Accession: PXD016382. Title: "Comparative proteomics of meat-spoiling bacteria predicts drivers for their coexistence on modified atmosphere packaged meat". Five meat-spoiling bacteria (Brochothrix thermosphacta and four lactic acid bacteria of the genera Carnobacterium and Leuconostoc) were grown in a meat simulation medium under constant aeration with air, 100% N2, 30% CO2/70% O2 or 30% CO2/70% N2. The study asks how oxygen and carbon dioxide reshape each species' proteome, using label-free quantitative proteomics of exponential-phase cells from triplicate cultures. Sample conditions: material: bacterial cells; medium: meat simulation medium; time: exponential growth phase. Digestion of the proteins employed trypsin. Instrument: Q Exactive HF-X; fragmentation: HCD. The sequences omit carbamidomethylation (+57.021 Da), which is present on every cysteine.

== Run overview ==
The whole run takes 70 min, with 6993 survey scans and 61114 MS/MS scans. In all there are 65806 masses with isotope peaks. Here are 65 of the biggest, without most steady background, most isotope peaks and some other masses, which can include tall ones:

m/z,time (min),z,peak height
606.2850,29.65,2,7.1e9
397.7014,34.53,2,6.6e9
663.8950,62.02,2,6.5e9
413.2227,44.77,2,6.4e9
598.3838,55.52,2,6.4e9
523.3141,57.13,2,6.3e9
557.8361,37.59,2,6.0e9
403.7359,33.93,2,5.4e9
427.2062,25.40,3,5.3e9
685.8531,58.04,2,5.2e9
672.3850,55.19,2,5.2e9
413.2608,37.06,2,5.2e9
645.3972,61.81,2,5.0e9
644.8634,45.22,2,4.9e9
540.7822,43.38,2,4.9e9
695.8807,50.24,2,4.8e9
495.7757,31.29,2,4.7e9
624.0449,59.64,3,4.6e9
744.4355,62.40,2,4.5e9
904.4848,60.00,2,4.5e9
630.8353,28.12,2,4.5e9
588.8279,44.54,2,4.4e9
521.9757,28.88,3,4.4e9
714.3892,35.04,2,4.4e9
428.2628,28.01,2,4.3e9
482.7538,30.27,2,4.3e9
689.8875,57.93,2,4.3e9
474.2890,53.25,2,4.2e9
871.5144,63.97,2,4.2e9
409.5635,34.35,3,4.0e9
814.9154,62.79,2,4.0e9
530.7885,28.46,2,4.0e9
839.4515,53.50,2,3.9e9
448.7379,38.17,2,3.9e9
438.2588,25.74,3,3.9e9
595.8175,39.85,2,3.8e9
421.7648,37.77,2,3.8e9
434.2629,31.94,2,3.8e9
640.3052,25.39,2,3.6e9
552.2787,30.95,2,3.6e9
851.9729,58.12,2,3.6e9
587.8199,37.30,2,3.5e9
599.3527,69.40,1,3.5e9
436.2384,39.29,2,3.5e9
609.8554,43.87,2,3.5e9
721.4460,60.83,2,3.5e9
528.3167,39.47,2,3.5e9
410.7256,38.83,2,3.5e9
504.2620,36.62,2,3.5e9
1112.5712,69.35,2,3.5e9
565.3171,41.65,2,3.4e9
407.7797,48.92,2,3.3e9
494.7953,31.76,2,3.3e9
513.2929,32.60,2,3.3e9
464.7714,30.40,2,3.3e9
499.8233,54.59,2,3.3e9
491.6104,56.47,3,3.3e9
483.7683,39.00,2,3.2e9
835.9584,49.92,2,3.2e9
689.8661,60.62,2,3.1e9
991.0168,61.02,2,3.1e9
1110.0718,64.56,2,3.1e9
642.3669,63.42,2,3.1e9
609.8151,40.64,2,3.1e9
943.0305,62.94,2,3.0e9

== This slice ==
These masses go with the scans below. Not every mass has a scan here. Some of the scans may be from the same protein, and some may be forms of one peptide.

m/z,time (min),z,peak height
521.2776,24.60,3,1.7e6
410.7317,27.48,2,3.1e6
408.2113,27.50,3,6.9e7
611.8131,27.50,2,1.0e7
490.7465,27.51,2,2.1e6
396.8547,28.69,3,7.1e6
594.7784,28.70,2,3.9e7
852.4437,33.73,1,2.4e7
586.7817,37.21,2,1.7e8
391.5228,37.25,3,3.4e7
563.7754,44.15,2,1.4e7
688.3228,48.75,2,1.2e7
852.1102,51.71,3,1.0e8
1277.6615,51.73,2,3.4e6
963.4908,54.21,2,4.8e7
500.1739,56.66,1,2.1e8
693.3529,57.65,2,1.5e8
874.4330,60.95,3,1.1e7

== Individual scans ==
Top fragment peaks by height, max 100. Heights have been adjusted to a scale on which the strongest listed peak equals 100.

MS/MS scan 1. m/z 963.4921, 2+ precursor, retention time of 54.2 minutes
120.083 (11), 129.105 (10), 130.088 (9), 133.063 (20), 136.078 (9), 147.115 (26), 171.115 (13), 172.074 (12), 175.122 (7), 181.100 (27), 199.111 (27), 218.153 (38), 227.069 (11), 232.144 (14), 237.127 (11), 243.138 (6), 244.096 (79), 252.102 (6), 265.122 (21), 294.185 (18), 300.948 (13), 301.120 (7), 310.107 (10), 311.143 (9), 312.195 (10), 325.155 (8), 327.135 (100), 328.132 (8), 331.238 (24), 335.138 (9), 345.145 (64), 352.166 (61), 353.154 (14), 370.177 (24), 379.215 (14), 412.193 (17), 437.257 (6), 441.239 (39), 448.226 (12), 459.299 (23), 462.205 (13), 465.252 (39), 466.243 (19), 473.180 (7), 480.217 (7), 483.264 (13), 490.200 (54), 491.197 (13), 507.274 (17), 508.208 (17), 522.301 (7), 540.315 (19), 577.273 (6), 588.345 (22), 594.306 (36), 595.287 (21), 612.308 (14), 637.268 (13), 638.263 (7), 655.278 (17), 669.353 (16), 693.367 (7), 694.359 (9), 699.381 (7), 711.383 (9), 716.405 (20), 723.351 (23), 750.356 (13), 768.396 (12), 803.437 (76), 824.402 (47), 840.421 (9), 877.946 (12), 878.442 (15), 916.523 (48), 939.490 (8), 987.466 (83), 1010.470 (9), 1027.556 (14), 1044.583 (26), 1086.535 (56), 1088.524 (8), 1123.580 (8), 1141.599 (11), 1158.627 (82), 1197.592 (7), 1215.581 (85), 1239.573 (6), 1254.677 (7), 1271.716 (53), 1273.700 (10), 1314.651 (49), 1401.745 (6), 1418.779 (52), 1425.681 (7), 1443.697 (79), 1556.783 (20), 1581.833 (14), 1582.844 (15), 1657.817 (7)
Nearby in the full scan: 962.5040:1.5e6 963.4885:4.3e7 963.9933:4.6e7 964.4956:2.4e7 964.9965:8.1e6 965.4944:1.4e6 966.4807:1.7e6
Peptide: DQTYFLNQLSQEQLAK [probable]
From: tRNA-specific 2-thiouridylase MnmA (mnmA, A0A5F0N084)
Peak annotations: [(120.083, "imm F"), (129.105, "y1-H2O"), (130.088, "y1-NH3"), (136.078, "imm Y"), (147.115, "y1"), (218.153, "y2"), (227.069, "b2-NH3"), (237.127, "internal-TY-CO"), (244.096, "b2"), (265.122, "internal-TY"), (311.143, "internal-YF"), (327.135, "b3-H2O"), (331.238, "y3"), (345.145, "b3"), (412.193, "internal-TYF"), (459.299, "y4"), (480.217, "a4"), (490.200, "b4-H2O"), (508.208, "b4"), (588.345, "y5"), (637.268, "b5-H2O"), (655.278, "b5"), (699.381, "y6-NH3"), (716.405, "y6"), (750.356, "b6-H2O"), (803.437, "y7"), (916.523, "y8"), (1010.470, "b8"), (1027.556, "y9-NH3"), (1044.583, "y9"), (1141.599, "y10-NH3"), (1158.627, "y10"), (1254.677, "y11-NH3"), (1271.716, "y11"), (1401.745, "y12-NH3"), (1418.779, "y12")]
Further peaks fit a co-eluting peptide: GNPTIEVEVYTESGAFGR, 2+, precursor 963.48. Ions: b2 172.074, y1 175.122, y2 232.144, b4 370.177, y3 379.215, b5 483.264, y5 507.274, y6 594.306, b6 612.308, y7 723.351, y8 824.402, b8 840.421, b9 939.490, y9 987.466, y10 1086.535, y11 1215.581, y12 1314.651, y13 1443.697, y14 1556.783

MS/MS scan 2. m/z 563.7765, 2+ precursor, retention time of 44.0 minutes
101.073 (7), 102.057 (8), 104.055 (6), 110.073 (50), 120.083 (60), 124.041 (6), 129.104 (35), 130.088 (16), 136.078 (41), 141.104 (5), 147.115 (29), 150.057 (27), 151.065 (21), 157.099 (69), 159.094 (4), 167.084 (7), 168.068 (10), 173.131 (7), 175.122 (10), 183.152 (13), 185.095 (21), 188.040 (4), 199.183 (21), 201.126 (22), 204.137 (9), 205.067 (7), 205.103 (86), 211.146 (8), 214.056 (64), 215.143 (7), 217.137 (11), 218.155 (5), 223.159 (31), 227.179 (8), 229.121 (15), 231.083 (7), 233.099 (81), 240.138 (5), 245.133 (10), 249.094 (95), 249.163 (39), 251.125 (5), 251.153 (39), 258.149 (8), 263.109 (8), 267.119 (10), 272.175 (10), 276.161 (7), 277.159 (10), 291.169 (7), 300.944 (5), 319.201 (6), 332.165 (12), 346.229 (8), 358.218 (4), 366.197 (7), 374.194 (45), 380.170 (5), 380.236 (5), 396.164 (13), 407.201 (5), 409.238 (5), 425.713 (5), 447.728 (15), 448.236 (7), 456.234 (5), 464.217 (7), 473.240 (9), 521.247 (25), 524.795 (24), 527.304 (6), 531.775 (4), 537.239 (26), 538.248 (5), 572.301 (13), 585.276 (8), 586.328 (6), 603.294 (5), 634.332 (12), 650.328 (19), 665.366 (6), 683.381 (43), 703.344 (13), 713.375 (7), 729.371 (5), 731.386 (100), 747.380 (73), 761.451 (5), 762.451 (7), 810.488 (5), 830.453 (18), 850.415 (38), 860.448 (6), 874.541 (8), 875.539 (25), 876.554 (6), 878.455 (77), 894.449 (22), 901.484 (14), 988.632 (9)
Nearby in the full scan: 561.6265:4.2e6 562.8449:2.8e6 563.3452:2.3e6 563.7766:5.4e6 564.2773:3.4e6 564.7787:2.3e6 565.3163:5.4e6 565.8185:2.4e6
Peptide: TM[+15.9949]FPLGGMEK [secure]
From: tRNA-specific 2-thiouridylase MnmA (mnmA, A0A5F0N084)
Peak annotations: [(102.057, "imm E"), (104.055, "imm M"), (120.083, "imm F"), (129.104, "y1-H2O"), (130.088, "y1-NH3"), (147.115, "y1"), (185.095, "b2-CH4SO"), (231.083, "b2-H2O"), (249.094, "b2"), (258.149, "y2-H2O"), (276.161, "y2"), (332.165, "b3-CH4SO"), (358.218, "internal-FPL"), (366.197, "y7++"), (396.164, "b3"), (407.201, "y3"), (456.234, "internal-PLGGM"), (521.247, "y5"), (531.775, "precursor-CH4SO++"), (585.276, "internal-PLGGME"), (634.332, "y6"), (713.375, "y7-H2O"), (731.386, "y7"), (860.448, "y8-H2O"), (878.455, "y8")]

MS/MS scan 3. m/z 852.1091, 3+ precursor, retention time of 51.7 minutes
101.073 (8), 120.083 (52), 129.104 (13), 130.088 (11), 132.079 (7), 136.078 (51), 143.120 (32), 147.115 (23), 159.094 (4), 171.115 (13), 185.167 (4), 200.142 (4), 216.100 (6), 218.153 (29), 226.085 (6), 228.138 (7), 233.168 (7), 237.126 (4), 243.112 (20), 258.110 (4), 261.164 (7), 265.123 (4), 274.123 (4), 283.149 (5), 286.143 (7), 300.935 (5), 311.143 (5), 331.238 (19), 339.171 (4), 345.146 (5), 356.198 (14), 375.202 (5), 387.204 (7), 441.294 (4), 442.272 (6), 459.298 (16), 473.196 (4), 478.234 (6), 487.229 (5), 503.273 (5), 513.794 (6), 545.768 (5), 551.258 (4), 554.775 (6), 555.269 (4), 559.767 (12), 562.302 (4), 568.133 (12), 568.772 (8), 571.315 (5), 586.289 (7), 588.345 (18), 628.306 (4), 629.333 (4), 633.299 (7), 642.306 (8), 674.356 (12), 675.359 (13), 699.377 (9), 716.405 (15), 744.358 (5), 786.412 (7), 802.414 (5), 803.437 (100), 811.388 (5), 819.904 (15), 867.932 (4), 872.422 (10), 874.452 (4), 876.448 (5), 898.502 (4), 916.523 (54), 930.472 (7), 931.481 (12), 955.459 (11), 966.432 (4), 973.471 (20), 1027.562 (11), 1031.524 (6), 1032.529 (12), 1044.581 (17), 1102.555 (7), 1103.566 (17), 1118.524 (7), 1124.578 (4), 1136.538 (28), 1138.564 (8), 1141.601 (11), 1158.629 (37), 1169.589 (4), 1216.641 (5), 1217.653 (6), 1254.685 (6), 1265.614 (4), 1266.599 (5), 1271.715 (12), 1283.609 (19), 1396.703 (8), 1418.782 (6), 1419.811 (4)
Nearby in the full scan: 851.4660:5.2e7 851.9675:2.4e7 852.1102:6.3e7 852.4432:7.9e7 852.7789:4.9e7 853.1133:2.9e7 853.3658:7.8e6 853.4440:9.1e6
Relative to scan 1, this peptide measures about 628.34 Da heavier. The peaks in common include scan 1's y5, y6, y7, y8, y9, y10, y11 and y12. Shifted by that mass: scan 1's b2 to 872.422 (b8 here), b3 to 973.471 (b9 here), b4 to 1136.538 (b10 here), b5 to 1283.609 (b11 here).
Peptide: GIDTNKDQTYFLNQLSQEQLAK [secure]
From: tRNA-specific 2-thiouridylase MnmA (mnmA, A0A5F0N084)
Peak annotations: [(101.073, "imm Q"), (120.083, "imm F"), (129.104, "y1-H2O"), (130.088, "y1-NH3"), (136.078, "imm Y"), (143.120, "a2"), (147.115, "y1"), (171.115, "b2"), (200.142, "y2-H2O"), (216.100, "internal-TN"), (218.153, "y2"), (228.138, "internal-LN"), (233.168, "internal-FL-CO"), (237.126, "internal-TY-CO"), (243.112, "internal-NQ"), (258.110, "internal-QE"), (261.164, "internal-FL"), (265.123, "internal-TY"), (283.149, "internal-YF-CO"), (286.143, "b3"), (311.143, "internal-YF"), (331.238, "y3"), (345.146, "internal-DQT"), (356.198, "internal-LNQ"), (442.272, "y4-NH3"), (459.298, "y4"), (478.234, "b9-H2O++"), (513.794, "y9-H2O++"), (559.767, "b10-H2O++"), (568.772, "b10++"), (571.315, "y5-NH3"), (588.345, "y5"), (629.333, "b6"), (633.299, "b11-H2O++"), (642.306, "b11++"), (699.377, "y6-NH3"), (716.405, "y6"), (744.358, "b7"), (786.412, "y7-NH3"), (803.437, "y7"), (811.388, "b14-NH3++"), (819.904, "b14++"), (867.932, "b15-NH3++"), (872.422, "b8"), (876.448, "b15++"), (916.523, "y8"), (955.459, "b9-H2O"), (973.471, "b9"), (1027.562, "y9-NH3"), (1044.581, "y9"), (1118.524, "b10-H2O"), (1136.538, "b10"), (1141.601, "y10-NH3"), (1158.629, "y10"), (1254.685, "y11-NH3"), (1271.715, "y11"), (1283.609, "b11"), (1396.703, "b12"), (1418.782, "y12")]
Further peaks fit a co-eluting peptide: VLSWLATGAQPSDTVR, 2+, precursor 850.96. Ions: y6 674.356, y7 802.414, y9 930.472, y10 1031.524

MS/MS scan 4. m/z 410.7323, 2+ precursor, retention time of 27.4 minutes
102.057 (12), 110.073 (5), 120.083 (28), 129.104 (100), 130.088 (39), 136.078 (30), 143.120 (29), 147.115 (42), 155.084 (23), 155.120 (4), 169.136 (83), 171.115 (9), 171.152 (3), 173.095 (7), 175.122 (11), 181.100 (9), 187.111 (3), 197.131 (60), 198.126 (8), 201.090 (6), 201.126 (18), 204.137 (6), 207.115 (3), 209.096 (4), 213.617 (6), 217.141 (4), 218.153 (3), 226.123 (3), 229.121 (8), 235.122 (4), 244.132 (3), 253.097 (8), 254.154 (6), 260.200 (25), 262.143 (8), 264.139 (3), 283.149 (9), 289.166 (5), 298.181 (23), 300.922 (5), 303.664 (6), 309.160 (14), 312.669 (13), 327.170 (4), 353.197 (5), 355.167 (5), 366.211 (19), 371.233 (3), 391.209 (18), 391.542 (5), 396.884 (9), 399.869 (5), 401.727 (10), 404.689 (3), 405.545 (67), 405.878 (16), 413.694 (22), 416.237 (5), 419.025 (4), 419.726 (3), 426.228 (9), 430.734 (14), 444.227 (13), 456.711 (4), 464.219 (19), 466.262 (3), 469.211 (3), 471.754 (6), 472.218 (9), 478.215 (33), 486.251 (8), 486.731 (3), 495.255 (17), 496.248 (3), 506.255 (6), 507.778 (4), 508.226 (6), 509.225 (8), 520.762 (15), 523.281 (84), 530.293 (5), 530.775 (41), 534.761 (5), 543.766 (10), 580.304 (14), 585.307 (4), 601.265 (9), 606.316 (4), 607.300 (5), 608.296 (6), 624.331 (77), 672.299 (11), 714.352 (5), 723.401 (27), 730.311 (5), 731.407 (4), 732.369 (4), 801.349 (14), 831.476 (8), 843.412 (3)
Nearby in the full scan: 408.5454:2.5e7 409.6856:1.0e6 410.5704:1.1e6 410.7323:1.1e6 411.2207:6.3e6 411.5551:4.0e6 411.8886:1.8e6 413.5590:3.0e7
Peptide: PVTPHNR [secure]
From: Oleate hydratase (CKN69_12290, A0A7Z8G3I6)
Peak annotations: [(110.073, "imm H"), (169.136, "a2"), (175.122, "y1"), (197.131, "b2"), (262.143, "y4++"), (289.166, "y2"), (298.181, "b3"), (303.664, "y5-H2O++"), (312.669, "y5++"), (353.197, "y6-H2O++"), (401.727, "precursor-H2O++"), (426.228, "y3"), (506.255, "y4-NH3"), (523.281, "y4"), (606.316, "y5-H2O"), (607.300, "y5-NH3"), (624.331, "y5"), (723.401, "y6")]

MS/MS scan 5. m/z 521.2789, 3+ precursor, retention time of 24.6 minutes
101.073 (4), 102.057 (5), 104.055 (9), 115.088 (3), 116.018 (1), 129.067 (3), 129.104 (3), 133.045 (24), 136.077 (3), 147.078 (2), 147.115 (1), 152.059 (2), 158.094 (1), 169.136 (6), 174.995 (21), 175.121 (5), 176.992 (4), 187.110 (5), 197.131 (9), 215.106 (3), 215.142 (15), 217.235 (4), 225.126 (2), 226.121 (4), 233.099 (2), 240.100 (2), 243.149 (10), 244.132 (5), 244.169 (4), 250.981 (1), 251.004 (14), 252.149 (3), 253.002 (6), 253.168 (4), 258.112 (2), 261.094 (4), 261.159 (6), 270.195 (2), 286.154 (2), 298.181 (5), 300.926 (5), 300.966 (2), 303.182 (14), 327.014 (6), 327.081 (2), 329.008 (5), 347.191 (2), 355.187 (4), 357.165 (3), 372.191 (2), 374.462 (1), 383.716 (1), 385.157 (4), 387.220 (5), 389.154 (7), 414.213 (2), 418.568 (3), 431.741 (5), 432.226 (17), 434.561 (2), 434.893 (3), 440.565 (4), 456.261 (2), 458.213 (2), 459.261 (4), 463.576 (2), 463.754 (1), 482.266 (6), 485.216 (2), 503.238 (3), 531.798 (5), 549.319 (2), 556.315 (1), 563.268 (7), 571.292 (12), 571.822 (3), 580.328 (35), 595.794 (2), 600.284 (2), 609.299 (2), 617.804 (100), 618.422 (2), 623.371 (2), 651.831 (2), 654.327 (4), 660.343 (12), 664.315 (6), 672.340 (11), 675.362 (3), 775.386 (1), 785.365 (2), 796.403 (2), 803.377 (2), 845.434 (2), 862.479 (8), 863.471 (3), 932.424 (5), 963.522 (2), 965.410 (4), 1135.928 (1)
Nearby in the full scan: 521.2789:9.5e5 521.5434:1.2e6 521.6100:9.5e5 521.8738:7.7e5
Peptide: EICPVTPHNRNPK [probable]
From: Oleate hydratase (CKN69_12290, A0A7Z8G3I6)
Peak annotations: [(102.057, "a1"), (129.104, "y1-H2O"), (133.045, "imm C(cam)"), (147.115, "y1"), (215.142, "a2"), (225.126, "b2-H2O"), (244.169, "y2"), (385.157, "b3-H2O"), (387.220, "y10+++"), (431.741, "y7++"), (440.565, "y11+++"), (482.266, "y8++"), (531.798, "y9++"), (580.328, "y10++"), (651.831, "y11-NH3++"), (660.343, "y11++"), (862.479, "y7"), (963.522, "y8")]

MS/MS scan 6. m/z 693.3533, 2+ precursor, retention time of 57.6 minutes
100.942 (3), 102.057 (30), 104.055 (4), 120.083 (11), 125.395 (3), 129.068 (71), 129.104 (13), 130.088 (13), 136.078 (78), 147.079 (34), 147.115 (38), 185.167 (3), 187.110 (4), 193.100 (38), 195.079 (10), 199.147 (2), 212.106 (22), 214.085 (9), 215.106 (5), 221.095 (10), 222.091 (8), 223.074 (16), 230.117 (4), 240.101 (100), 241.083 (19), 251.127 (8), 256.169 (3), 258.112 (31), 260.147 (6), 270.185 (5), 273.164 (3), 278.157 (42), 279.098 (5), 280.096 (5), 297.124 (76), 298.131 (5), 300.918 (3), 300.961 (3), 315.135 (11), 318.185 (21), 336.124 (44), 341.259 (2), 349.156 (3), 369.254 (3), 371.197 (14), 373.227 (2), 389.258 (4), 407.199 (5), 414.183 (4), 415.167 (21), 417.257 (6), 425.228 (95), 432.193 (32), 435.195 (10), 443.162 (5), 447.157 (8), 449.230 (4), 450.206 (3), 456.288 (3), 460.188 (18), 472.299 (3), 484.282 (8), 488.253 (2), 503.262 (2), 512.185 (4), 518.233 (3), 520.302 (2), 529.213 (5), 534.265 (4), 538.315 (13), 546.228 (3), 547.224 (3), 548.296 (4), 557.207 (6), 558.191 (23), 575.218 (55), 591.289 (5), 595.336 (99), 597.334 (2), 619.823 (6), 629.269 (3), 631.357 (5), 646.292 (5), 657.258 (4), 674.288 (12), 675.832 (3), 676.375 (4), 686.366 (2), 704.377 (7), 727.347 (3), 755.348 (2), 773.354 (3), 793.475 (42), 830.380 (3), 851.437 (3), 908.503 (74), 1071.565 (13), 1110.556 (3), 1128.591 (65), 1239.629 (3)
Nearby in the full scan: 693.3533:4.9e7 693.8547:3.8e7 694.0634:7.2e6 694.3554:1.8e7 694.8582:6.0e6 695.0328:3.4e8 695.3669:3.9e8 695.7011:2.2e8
Peptide: EQGYDVVGIFMK [secure]
From: tRNA-specific 2-thiouridylase MnmA (mnmA, A0A5F0N084)
Peak annotations: [(102.057, "a1"), (104.055, "imm M"), (120.083, "imm F"), (129.104, "y1-H2O"), (130.088, "y1-NH3"), (136.078, "imm Y"), (147.115, "y1"), (187.110, "internal-DV-CO"), (193.100, "internal-GY-CO"), (199.147, "internal-VV"), (215.106, "internal-DV"), (221.095, "internal-GY"), (230.117, "a2"), (240.101, "b2-H2O"), (241.083, "b2-NH3"), (256.169, "internal-VVG"), (258.112, "b2"), (260.147, "y2-H2O"), (270.185, "internal-VGI"), (278.157, "y2"), (297.124, "b3-H2O"), (315.135, "b3"), (318.185, "internal-GIF"), (336.124, "internal-GYD"), (349.156, "internal-QGY"), (369.254, "internal-VVGI"), (371.197, "internal-DVVG"), (417.257, "internal-VGIF"), (425.228, "y3"), (435.195, "internal-GYDV"), (449.230, "internal-GIFM"), (460.188, "b4-H2O"), (520.302, "y4-H2O"), (538.315, "y4"), (575.218, "b5-H2O"), (595.336, "y5"), (619.823, "y11-H2O++"), (674.288, "b6-H2O"), (773.354, "b7-H2O"), (793.475, "y7"), (830.380, "b8-H2O"), (908.503, "y8"), (1071.565, "y9"), (1128.591, "y10"), (1239.629, "y11-NH3")]

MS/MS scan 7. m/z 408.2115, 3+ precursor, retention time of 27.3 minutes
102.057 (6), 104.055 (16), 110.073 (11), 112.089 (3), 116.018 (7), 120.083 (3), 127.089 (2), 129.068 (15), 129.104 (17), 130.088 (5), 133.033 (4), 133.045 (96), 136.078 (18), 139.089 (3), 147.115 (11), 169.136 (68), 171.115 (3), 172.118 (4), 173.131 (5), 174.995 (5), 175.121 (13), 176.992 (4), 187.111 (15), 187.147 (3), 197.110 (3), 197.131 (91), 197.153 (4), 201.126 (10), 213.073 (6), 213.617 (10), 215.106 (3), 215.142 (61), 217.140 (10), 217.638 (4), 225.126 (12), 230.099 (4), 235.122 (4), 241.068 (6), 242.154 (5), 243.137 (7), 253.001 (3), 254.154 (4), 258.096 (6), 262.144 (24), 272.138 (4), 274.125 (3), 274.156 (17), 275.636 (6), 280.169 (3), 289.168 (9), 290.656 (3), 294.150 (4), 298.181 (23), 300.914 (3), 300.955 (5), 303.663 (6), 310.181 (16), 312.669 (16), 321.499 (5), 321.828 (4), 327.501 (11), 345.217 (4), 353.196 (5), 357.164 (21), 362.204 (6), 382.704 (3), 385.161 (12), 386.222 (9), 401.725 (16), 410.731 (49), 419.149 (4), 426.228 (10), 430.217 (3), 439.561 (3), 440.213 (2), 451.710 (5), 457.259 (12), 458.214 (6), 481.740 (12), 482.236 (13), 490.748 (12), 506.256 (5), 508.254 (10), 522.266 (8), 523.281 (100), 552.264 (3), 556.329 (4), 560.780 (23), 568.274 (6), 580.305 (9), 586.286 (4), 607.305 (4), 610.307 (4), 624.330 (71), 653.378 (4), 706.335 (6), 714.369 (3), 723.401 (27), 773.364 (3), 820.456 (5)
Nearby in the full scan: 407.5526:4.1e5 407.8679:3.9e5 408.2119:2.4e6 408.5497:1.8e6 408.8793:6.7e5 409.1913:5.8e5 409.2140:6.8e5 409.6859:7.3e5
Relative to scan 5, the neutral mass is about 339.20 Da lighter. Moved by the same mass, divided by the ion's charge: scan 5's y7 to 523.281 (y4 here), y7++ to 262.144 (y4++ here), y8 to 624.330 (y5 here), y8++ to 312.669 (y5++ here), y9++ to 362.204 (y6++ here).
Peptide: EICPVTPHNR [secure]
From: Oleate hydratase (CKN69_12290, A0A7Z8G3I6)
Peak annotations: [(102.057, "a1"), (110.073, "imm H"), (112.089, "imm R-NH3"), (133.045, "imm C(cam)"), (169.136, "internal-PV-CO"), (173.131, "internal-VT-CO"), (175.121, "y1"), (197.131, "internal-PV"), (201.126, "internal-VT"), (213.617, "y3++"), (215.142, "a2"), (225.126, "b2-H2O"), (230.099, "internal-CP-CO"), (235.122, "internal-PH"), (243.137, "b2"), (258.096, "internal-CP"), (262.144, "y4++"), (272.138, "y2-NH3"), (274.125, "internal-IC"), (274.156, "y7+++"), (280.169, "internal-PVT-H2O"), (289.168, "y2"), (298.181, "internal-PVT"), (303.663, "y5-H2O++"), (312.669, "y5++"), (327.501, "y8+++"), (353.196, "y6-H2O++"), (357.164, "internal-CPV"), (362.204, "y6++"), (385.161, "b3-H2O"), (401.725, "y7-H2O++"), (410.731, "y7++"), (426.228, "y3"), (458.214, "internal-CPVT"), (481.740, "y8-H2O++"), (482.236, "y8-NH3++"), (490.748, "y8++"), (506.256, "y4-NH3"), (523.281, "y4"), (607.305, "y5-NH3"), (624.330, "y5"), (723.401, "y6"), (820.456, "y7")]

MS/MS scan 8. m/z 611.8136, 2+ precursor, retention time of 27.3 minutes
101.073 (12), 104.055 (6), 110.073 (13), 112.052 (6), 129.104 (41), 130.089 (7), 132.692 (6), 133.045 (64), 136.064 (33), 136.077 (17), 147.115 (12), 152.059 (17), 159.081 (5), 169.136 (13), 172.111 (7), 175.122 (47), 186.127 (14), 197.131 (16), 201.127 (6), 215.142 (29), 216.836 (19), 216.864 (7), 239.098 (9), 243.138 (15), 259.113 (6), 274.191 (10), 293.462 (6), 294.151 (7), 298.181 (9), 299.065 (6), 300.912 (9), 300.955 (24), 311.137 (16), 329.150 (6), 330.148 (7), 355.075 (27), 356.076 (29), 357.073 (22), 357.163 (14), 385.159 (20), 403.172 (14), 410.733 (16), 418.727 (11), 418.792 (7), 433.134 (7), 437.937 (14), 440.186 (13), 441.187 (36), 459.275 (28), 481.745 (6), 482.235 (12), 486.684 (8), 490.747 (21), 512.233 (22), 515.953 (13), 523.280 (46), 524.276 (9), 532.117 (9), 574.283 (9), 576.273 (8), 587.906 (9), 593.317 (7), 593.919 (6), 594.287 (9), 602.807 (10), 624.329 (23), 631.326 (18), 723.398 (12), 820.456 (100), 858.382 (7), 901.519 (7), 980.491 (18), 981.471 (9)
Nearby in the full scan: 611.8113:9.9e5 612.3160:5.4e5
The same neutral mass as scan 7, at another charge and at about the same time. The peaks in common include that scan's b2, y1, y4, y5, y6, y7, y7++ and y8++.
Peptide: EICPVTPHNR [secure]
From: Oleate hydratase (CKN69_12290, A0A7Z8G3I6)
Peak annotations: [(110.073, "imm H"), (133.045, "imm C(cam)"), (175.122, "y1"), (215.142, "a2"), (243.138, "b2"), (298.181, "internal-PVT"), (357.163, "internal-CPV"), (385.159, "b3-H2O"), (403.172, "b3"), (410.733, "y7++"), (481.745, "y8-H2O++"), (482.235, "y8-NH3++"), (490.747, "y8++"), (523.280, "y4"), (602.807, "precursor-H2O++"), (624.329, "y5"), (723.398, "y6"), (820.456, "y7"), (980.491, "y8")]

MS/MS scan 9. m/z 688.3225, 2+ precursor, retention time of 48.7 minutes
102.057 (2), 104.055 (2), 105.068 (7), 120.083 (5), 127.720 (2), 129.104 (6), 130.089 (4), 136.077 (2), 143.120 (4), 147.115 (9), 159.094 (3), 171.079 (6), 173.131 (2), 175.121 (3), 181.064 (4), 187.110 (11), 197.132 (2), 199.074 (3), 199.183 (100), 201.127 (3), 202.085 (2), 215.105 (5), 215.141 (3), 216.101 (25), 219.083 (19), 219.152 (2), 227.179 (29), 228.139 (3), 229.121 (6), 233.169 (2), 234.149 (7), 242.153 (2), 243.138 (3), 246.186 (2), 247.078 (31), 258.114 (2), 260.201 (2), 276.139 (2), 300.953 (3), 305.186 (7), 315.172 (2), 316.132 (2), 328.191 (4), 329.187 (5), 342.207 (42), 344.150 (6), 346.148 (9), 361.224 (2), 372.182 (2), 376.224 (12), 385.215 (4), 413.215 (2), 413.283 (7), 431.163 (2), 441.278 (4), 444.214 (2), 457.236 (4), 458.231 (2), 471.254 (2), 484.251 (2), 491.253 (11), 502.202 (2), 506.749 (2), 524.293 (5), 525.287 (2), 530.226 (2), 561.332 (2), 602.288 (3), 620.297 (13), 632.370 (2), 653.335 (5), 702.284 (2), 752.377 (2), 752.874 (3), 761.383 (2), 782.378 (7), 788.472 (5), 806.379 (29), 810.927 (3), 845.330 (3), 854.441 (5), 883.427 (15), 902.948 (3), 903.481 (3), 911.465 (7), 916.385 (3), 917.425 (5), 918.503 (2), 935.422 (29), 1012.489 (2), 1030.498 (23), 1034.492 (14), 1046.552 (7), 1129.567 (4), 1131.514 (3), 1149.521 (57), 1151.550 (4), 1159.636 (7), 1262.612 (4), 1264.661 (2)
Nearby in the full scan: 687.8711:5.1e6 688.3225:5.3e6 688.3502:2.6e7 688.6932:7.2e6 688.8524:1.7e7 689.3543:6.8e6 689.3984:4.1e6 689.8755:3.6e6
Peptide: DMVFTEEYSVR [secure]
From: Oleate hydratase (CKN69_12290, A0A7Z8G3I6)
Peak annotations: [(102.057, "imm E"), (104.055, "imm M"), (120.083, "imm F"), (136.077, "imm Y"), (175.121, "y1"), (219.083, "a2"), (247.078, "b2"), (346.148, "b3"), (361.224, "y3"), (506.749, "y8-H2O++"), (524.293, "y4"), (653.335, "y5"), (782.378, "y6"), (883.427, "y7"), (1012.489, "y8-H2O"), (1030.498, "y8"), (1129.567, "y9")]
Further peaks fit a co-eluting peptide: LIDVEWEDAASK, 2+, precursor 688.35. Ions: y1 147.115, b2 227.179, y2 234.149, y3 305.186, b3 342.207, y4 376.224, b4 441.278, y5 491.253, y6 620.297, y7 806.379, y8 935.422, y9 1034.492, y10 1149.521, y11 1262.612

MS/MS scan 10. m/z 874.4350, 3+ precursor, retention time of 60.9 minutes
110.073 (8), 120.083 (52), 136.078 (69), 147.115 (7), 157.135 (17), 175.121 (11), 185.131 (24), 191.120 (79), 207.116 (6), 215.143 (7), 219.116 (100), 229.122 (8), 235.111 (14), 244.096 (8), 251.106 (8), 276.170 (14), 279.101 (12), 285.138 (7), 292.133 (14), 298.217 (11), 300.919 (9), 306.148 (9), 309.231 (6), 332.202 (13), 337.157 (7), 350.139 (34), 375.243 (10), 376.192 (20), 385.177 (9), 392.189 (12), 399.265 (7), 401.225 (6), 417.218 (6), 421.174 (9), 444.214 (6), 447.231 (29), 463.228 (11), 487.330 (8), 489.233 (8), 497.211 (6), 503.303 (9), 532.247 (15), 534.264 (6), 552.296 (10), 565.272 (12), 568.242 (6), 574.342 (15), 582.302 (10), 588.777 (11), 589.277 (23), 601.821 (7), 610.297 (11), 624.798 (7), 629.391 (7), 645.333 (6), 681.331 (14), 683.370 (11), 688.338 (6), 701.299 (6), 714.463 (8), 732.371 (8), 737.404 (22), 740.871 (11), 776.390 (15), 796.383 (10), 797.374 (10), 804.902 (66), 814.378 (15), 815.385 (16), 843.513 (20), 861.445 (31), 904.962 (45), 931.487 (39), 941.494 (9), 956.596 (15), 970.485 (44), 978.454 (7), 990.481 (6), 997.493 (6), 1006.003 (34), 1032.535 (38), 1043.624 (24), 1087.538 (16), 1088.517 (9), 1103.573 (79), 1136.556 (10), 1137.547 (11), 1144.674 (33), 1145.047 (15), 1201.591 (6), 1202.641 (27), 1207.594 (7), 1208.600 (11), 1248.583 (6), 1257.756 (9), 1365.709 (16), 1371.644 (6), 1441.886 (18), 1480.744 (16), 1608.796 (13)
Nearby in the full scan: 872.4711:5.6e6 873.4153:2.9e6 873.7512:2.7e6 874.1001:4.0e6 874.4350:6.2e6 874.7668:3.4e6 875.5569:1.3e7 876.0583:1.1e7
Peptide: AFLDYAMSLGADYVATGHYAQVTR picked at isotope +1 [secure]
From: tRNA-specific 2-thiouridylase MnmA (mnmA, A0A5F0N084)
Peak annotations: [(110.073, "imm H"), (120.083, "imm F"), (136.078, "imm Y"), (175.121, "y1"), (191.120, "a2"), (207.116, "internal-YA-CO"), (219.116, "b2"), (229.122, "internal-LD"), (235.111, "internal-YA"), (244.096, "internal-GAD"), (251.106, "internal-DY-CO"), (276.170, "y2"), (279.101, "internal-DY"), (332.202, "b3"), (350.139, "internal-DYA"), (375.243, "y3"), (376.192, "internal-FLD"), (392.189, "internal-LDY"), (447.231, "b4"), (463.228, "internal-LDYA"), (503.303, "y4"), (552.296, "y10++"), (574.342, "y5"), (582.302, "a5"), (601.821, "y11++"), (610.297, "b5"), (681.331, "b6"), (737.404, "y6"), (740.871, "y13++"), (776.390, "y14++"), (796.383, "y15-NH3++"), (804.902, "y15++"), (861.445, "y16++"), (904.962, "y17++"), (931.487, "y8"), (970.485, "y18++"), (997.493, "y19-NH3++"), (1006.003, "y19++"), (1032.535, "y9"), (1087.538, "y20++"), (1103.573, "y10"), (1145.047, "y21++"), (1201.591, "y22++"), (1202.641, "y11"), (1365.709, "y12"), (1480.744, "y13"), (1608.796, "y15")]

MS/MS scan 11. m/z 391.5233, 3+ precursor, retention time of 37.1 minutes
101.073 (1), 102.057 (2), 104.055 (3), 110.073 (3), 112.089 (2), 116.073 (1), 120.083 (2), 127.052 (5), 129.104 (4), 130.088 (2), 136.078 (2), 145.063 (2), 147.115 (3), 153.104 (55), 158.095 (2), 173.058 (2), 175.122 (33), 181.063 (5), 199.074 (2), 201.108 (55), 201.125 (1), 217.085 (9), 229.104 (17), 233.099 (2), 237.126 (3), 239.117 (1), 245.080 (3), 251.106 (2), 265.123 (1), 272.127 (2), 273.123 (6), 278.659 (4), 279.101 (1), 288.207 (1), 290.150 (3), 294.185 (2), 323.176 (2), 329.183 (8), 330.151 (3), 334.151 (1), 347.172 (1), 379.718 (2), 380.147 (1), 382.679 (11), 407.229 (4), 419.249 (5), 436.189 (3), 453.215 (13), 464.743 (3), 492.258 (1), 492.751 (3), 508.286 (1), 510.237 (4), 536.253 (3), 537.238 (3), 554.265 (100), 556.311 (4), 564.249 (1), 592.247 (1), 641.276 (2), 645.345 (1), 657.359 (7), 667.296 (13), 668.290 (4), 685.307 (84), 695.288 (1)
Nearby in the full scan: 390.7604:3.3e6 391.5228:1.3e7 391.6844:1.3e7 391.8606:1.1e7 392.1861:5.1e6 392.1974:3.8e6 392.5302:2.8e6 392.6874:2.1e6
Peptide: DEDGVTHMLR [secure]
From: tRNA-specific 2-thiouridylase MnmA (mnmA, A0A5F0N084)
Peak annotations: [(102.057, "imm E"), (104.055, "imm M"), (110.073, "imm H"), (112.089, "imm R-NH3"), (158.095, "y1-NH3"), (175.122, "y1"), (217.085, "a2"), (245.080, "b2"), (278.659, "y4++"), (288.207, "y2"), (329.183, "y5++"), (407.229, "y7++"), (419.249, "y3"), (464.743, "y8++"), (556.311, "y4"), (657.359, "y5")]

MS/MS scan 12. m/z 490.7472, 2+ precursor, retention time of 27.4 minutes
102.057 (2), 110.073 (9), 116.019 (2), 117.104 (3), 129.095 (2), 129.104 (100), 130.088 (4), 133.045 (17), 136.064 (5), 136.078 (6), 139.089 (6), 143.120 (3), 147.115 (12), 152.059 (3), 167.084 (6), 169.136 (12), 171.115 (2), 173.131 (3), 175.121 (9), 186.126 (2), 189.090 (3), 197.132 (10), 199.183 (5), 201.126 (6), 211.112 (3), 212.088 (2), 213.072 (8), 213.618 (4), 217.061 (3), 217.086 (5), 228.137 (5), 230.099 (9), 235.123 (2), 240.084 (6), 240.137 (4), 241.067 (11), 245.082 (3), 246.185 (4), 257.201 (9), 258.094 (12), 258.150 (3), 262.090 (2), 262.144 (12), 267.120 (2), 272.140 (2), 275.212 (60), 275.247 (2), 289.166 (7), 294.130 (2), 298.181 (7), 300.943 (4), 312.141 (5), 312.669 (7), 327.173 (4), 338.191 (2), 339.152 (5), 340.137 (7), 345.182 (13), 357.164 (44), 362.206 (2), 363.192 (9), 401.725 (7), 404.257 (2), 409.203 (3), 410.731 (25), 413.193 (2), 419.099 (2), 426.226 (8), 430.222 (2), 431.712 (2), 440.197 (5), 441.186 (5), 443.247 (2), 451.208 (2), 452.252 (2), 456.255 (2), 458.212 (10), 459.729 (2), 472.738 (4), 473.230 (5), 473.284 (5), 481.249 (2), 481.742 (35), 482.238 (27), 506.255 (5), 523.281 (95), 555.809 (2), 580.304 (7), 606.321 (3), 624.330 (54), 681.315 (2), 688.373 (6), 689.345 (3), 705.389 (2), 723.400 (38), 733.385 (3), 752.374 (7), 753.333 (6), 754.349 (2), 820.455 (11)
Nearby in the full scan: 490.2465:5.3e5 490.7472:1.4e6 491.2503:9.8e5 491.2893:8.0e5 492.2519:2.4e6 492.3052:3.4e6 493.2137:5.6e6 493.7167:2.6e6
Against scan 4, this peptide measures about 160.03 Da heavier. The two peak together, so the shorter may have broken off the longer in the ion source. The peaks in common include scan 4's y1, y2, y3, y4, y4++, y5, y5++ and y6. Shifted by that mass: that scan's b2 to 357.164 (b3 here), b3 to 458.212 (b4 here).
Peptide: CPVTPHNR [secure]
From: Oleate hydratase (CKN69_12290, A0A7Z8G3I6)
Peak annotations: [(110.073, "imm H"), (133.045, "a1"), (169.136, "internal-PV-CO"), (173.131, "internal-VT-CO"), (175.121, "y1"), (197.132, "internal-PV"), (201.126, "internal-VT"), (230.099, "a2"), (235.123, "internal-PH"), (240.084, "b2-H2O"), (258.094, "b2"), (262.144, "y4++"), (272.140, "y2-NH3"), (289.166, "y2"), (298.181, "internal-PVT"), (312.669, "y5++"), (339.152, "b3-H2O"), (357.164, "b3"), (362.206, "y6++"), (401.725, "y7-H2O++"), (409.203, "y3-NH3"), (410.731, "y7++"), (426.226, "y3"), (458.212, "b4"), (481.742, "precursor-H2O++"), (482.238, "precursor-NH3++"), (506.255, "y4-NH3"), (523.281, "y4"), (606.321, "y5-H2O"), (624.330, "y5"), (705.389, "y6-H2O"), (723.400, "y6"), (820.455, "y7")]

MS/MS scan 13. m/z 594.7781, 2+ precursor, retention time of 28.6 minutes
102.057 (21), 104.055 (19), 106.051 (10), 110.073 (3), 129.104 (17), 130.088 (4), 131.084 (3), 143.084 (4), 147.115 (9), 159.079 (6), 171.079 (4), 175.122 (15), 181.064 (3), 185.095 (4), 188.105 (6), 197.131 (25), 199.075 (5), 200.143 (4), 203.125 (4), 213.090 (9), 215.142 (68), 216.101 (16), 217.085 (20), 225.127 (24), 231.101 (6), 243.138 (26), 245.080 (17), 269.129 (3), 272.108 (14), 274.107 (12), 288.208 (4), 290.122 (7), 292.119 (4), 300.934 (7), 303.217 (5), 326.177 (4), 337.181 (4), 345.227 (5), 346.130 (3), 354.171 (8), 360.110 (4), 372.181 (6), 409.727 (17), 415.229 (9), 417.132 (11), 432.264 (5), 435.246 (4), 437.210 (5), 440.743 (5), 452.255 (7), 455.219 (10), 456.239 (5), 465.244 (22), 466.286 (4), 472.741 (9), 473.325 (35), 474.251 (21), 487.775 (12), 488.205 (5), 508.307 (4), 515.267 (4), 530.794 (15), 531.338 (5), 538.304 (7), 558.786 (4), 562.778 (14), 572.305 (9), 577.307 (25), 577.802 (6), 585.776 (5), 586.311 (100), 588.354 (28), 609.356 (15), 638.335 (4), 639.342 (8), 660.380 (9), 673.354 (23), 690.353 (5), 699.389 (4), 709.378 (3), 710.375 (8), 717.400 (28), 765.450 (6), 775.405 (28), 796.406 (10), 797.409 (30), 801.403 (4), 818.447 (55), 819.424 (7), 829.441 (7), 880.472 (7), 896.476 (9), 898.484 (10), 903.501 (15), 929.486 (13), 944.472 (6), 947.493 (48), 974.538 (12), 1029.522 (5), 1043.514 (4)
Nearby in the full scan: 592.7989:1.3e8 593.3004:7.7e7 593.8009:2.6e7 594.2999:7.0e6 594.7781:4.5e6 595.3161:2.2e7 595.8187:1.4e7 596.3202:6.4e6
Against scan 11, the neutral mass is about 15.99 Da heavier. The peaks in common include scan 11's b2, y1 and y2. Shifted by that mass, divided by the ion's charge: that scan's y3 to 435.246, y4 to 572.305, y5 to 673.354, y5++ to 337.181, y7++ to 415.229.
Peptide: DEDGVTHM[+15.9949]LR [probable]
From: tRNA-specific 2-thiouridylase MnmA (mnmA, A0A5F0N084)
Peak annotations: [(102.057, "imm E"), (104.055, "imm M"), (110.073, "imm H"), (175.122, "y1"), (217.085, "a2"), (245.080, "b2"), (288.208, "y2"), (337.181, "y5++"), (360.110, "b3"), (415.229, "y7++"), (417.132, "b4"), (435.246, "y3"), (440.743, "y8-CH4SO++"), (472.741, "y8++"), (508.307, "y4-CH4SO"), (562.778, "precursor-CH4SO++"), (572.305, "y4"), (585.776, "precursor-H2O++"), (609.356, "y5-CH4SO"), (673.354, "y5"), (765.450, "y7-CH4SO"), (829.441, "y7"), (880.472, "y8-CH4SO"), (944.472, "y8")]
Further peaks fit a co-eluting peptide: NTAKDEVSLGR, 2+, precursor 595.32. Ions: b2 216.101, y3 345.227, y4 432.264, y6 660.380, y7 775.405, y8 903.501, y9 974.538

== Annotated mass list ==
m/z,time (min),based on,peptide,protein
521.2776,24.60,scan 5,EICPVTPHNRNPK,Oleate hydratase (A0A7Z8G3I6)
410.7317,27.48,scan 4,PVTPHNR,Oleate hydratase (A0A7Z8G3I6)
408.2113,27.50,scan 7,EICPVTPHNR,Oleate hydratase (A0A7Z8G3I6)
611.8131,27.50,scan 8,EICPVTPHNR,Oleate hydratase (A0A7Z8G3I6)
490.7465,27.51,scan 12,CPVTPHNR,Oleate hydratase (A0A7Z8G3I6)
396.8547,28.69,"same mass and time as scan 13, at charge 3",DEDGVTHM[+15.9949]LR,mnmA
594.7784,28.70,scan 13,DEDGVTHM[+15.9949]LR,mnmA
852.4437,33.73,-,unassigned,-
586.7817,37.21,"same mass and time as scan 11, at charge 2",DEDGVTHMLR,mnmA
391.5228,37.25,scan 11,DEDGVTHMLR,mnmA
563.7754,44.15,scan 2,TM[+15.9949]FPLGGMEK,mnmA
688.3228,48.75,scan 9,DMVFTEEYSVR,Oleate hydratase (A0A7Z8G3I6)
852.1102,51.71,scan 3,GIDTNKDQTYFLNQLSQEQLAK,mnmA
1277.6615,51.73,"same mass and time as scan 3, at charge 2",GIDTNKDQTYFLNQLSQEQLAK,mnmA
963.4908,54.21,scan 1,DQTYFLNQLSQEQLAK,mnmA
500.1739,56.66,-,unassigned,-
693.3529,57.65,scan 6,EQGYDVVGIFMK,mnmA
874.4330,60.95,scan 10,AFLDYAMSLGADYVATGHYAQVTR picked at isotope +1,mnmA

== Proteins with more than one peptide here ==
- Scans 1, 2, 3, 6, 10, 11 and 13: 6 peptides of tRNA-specific 2-thiouridylase MnmA (mnmA, A0A5F0N084). These scans cover residues 32-43 and 115-180 of its 378 residues.
- Scans 4, 5, 7, 8, 9 and 12: 5 peptides of Oleate hydratase (CKN69_12290, A0A7Z8G3I6). These scans cover residues 517-527 and 542-554 of its 565 residues.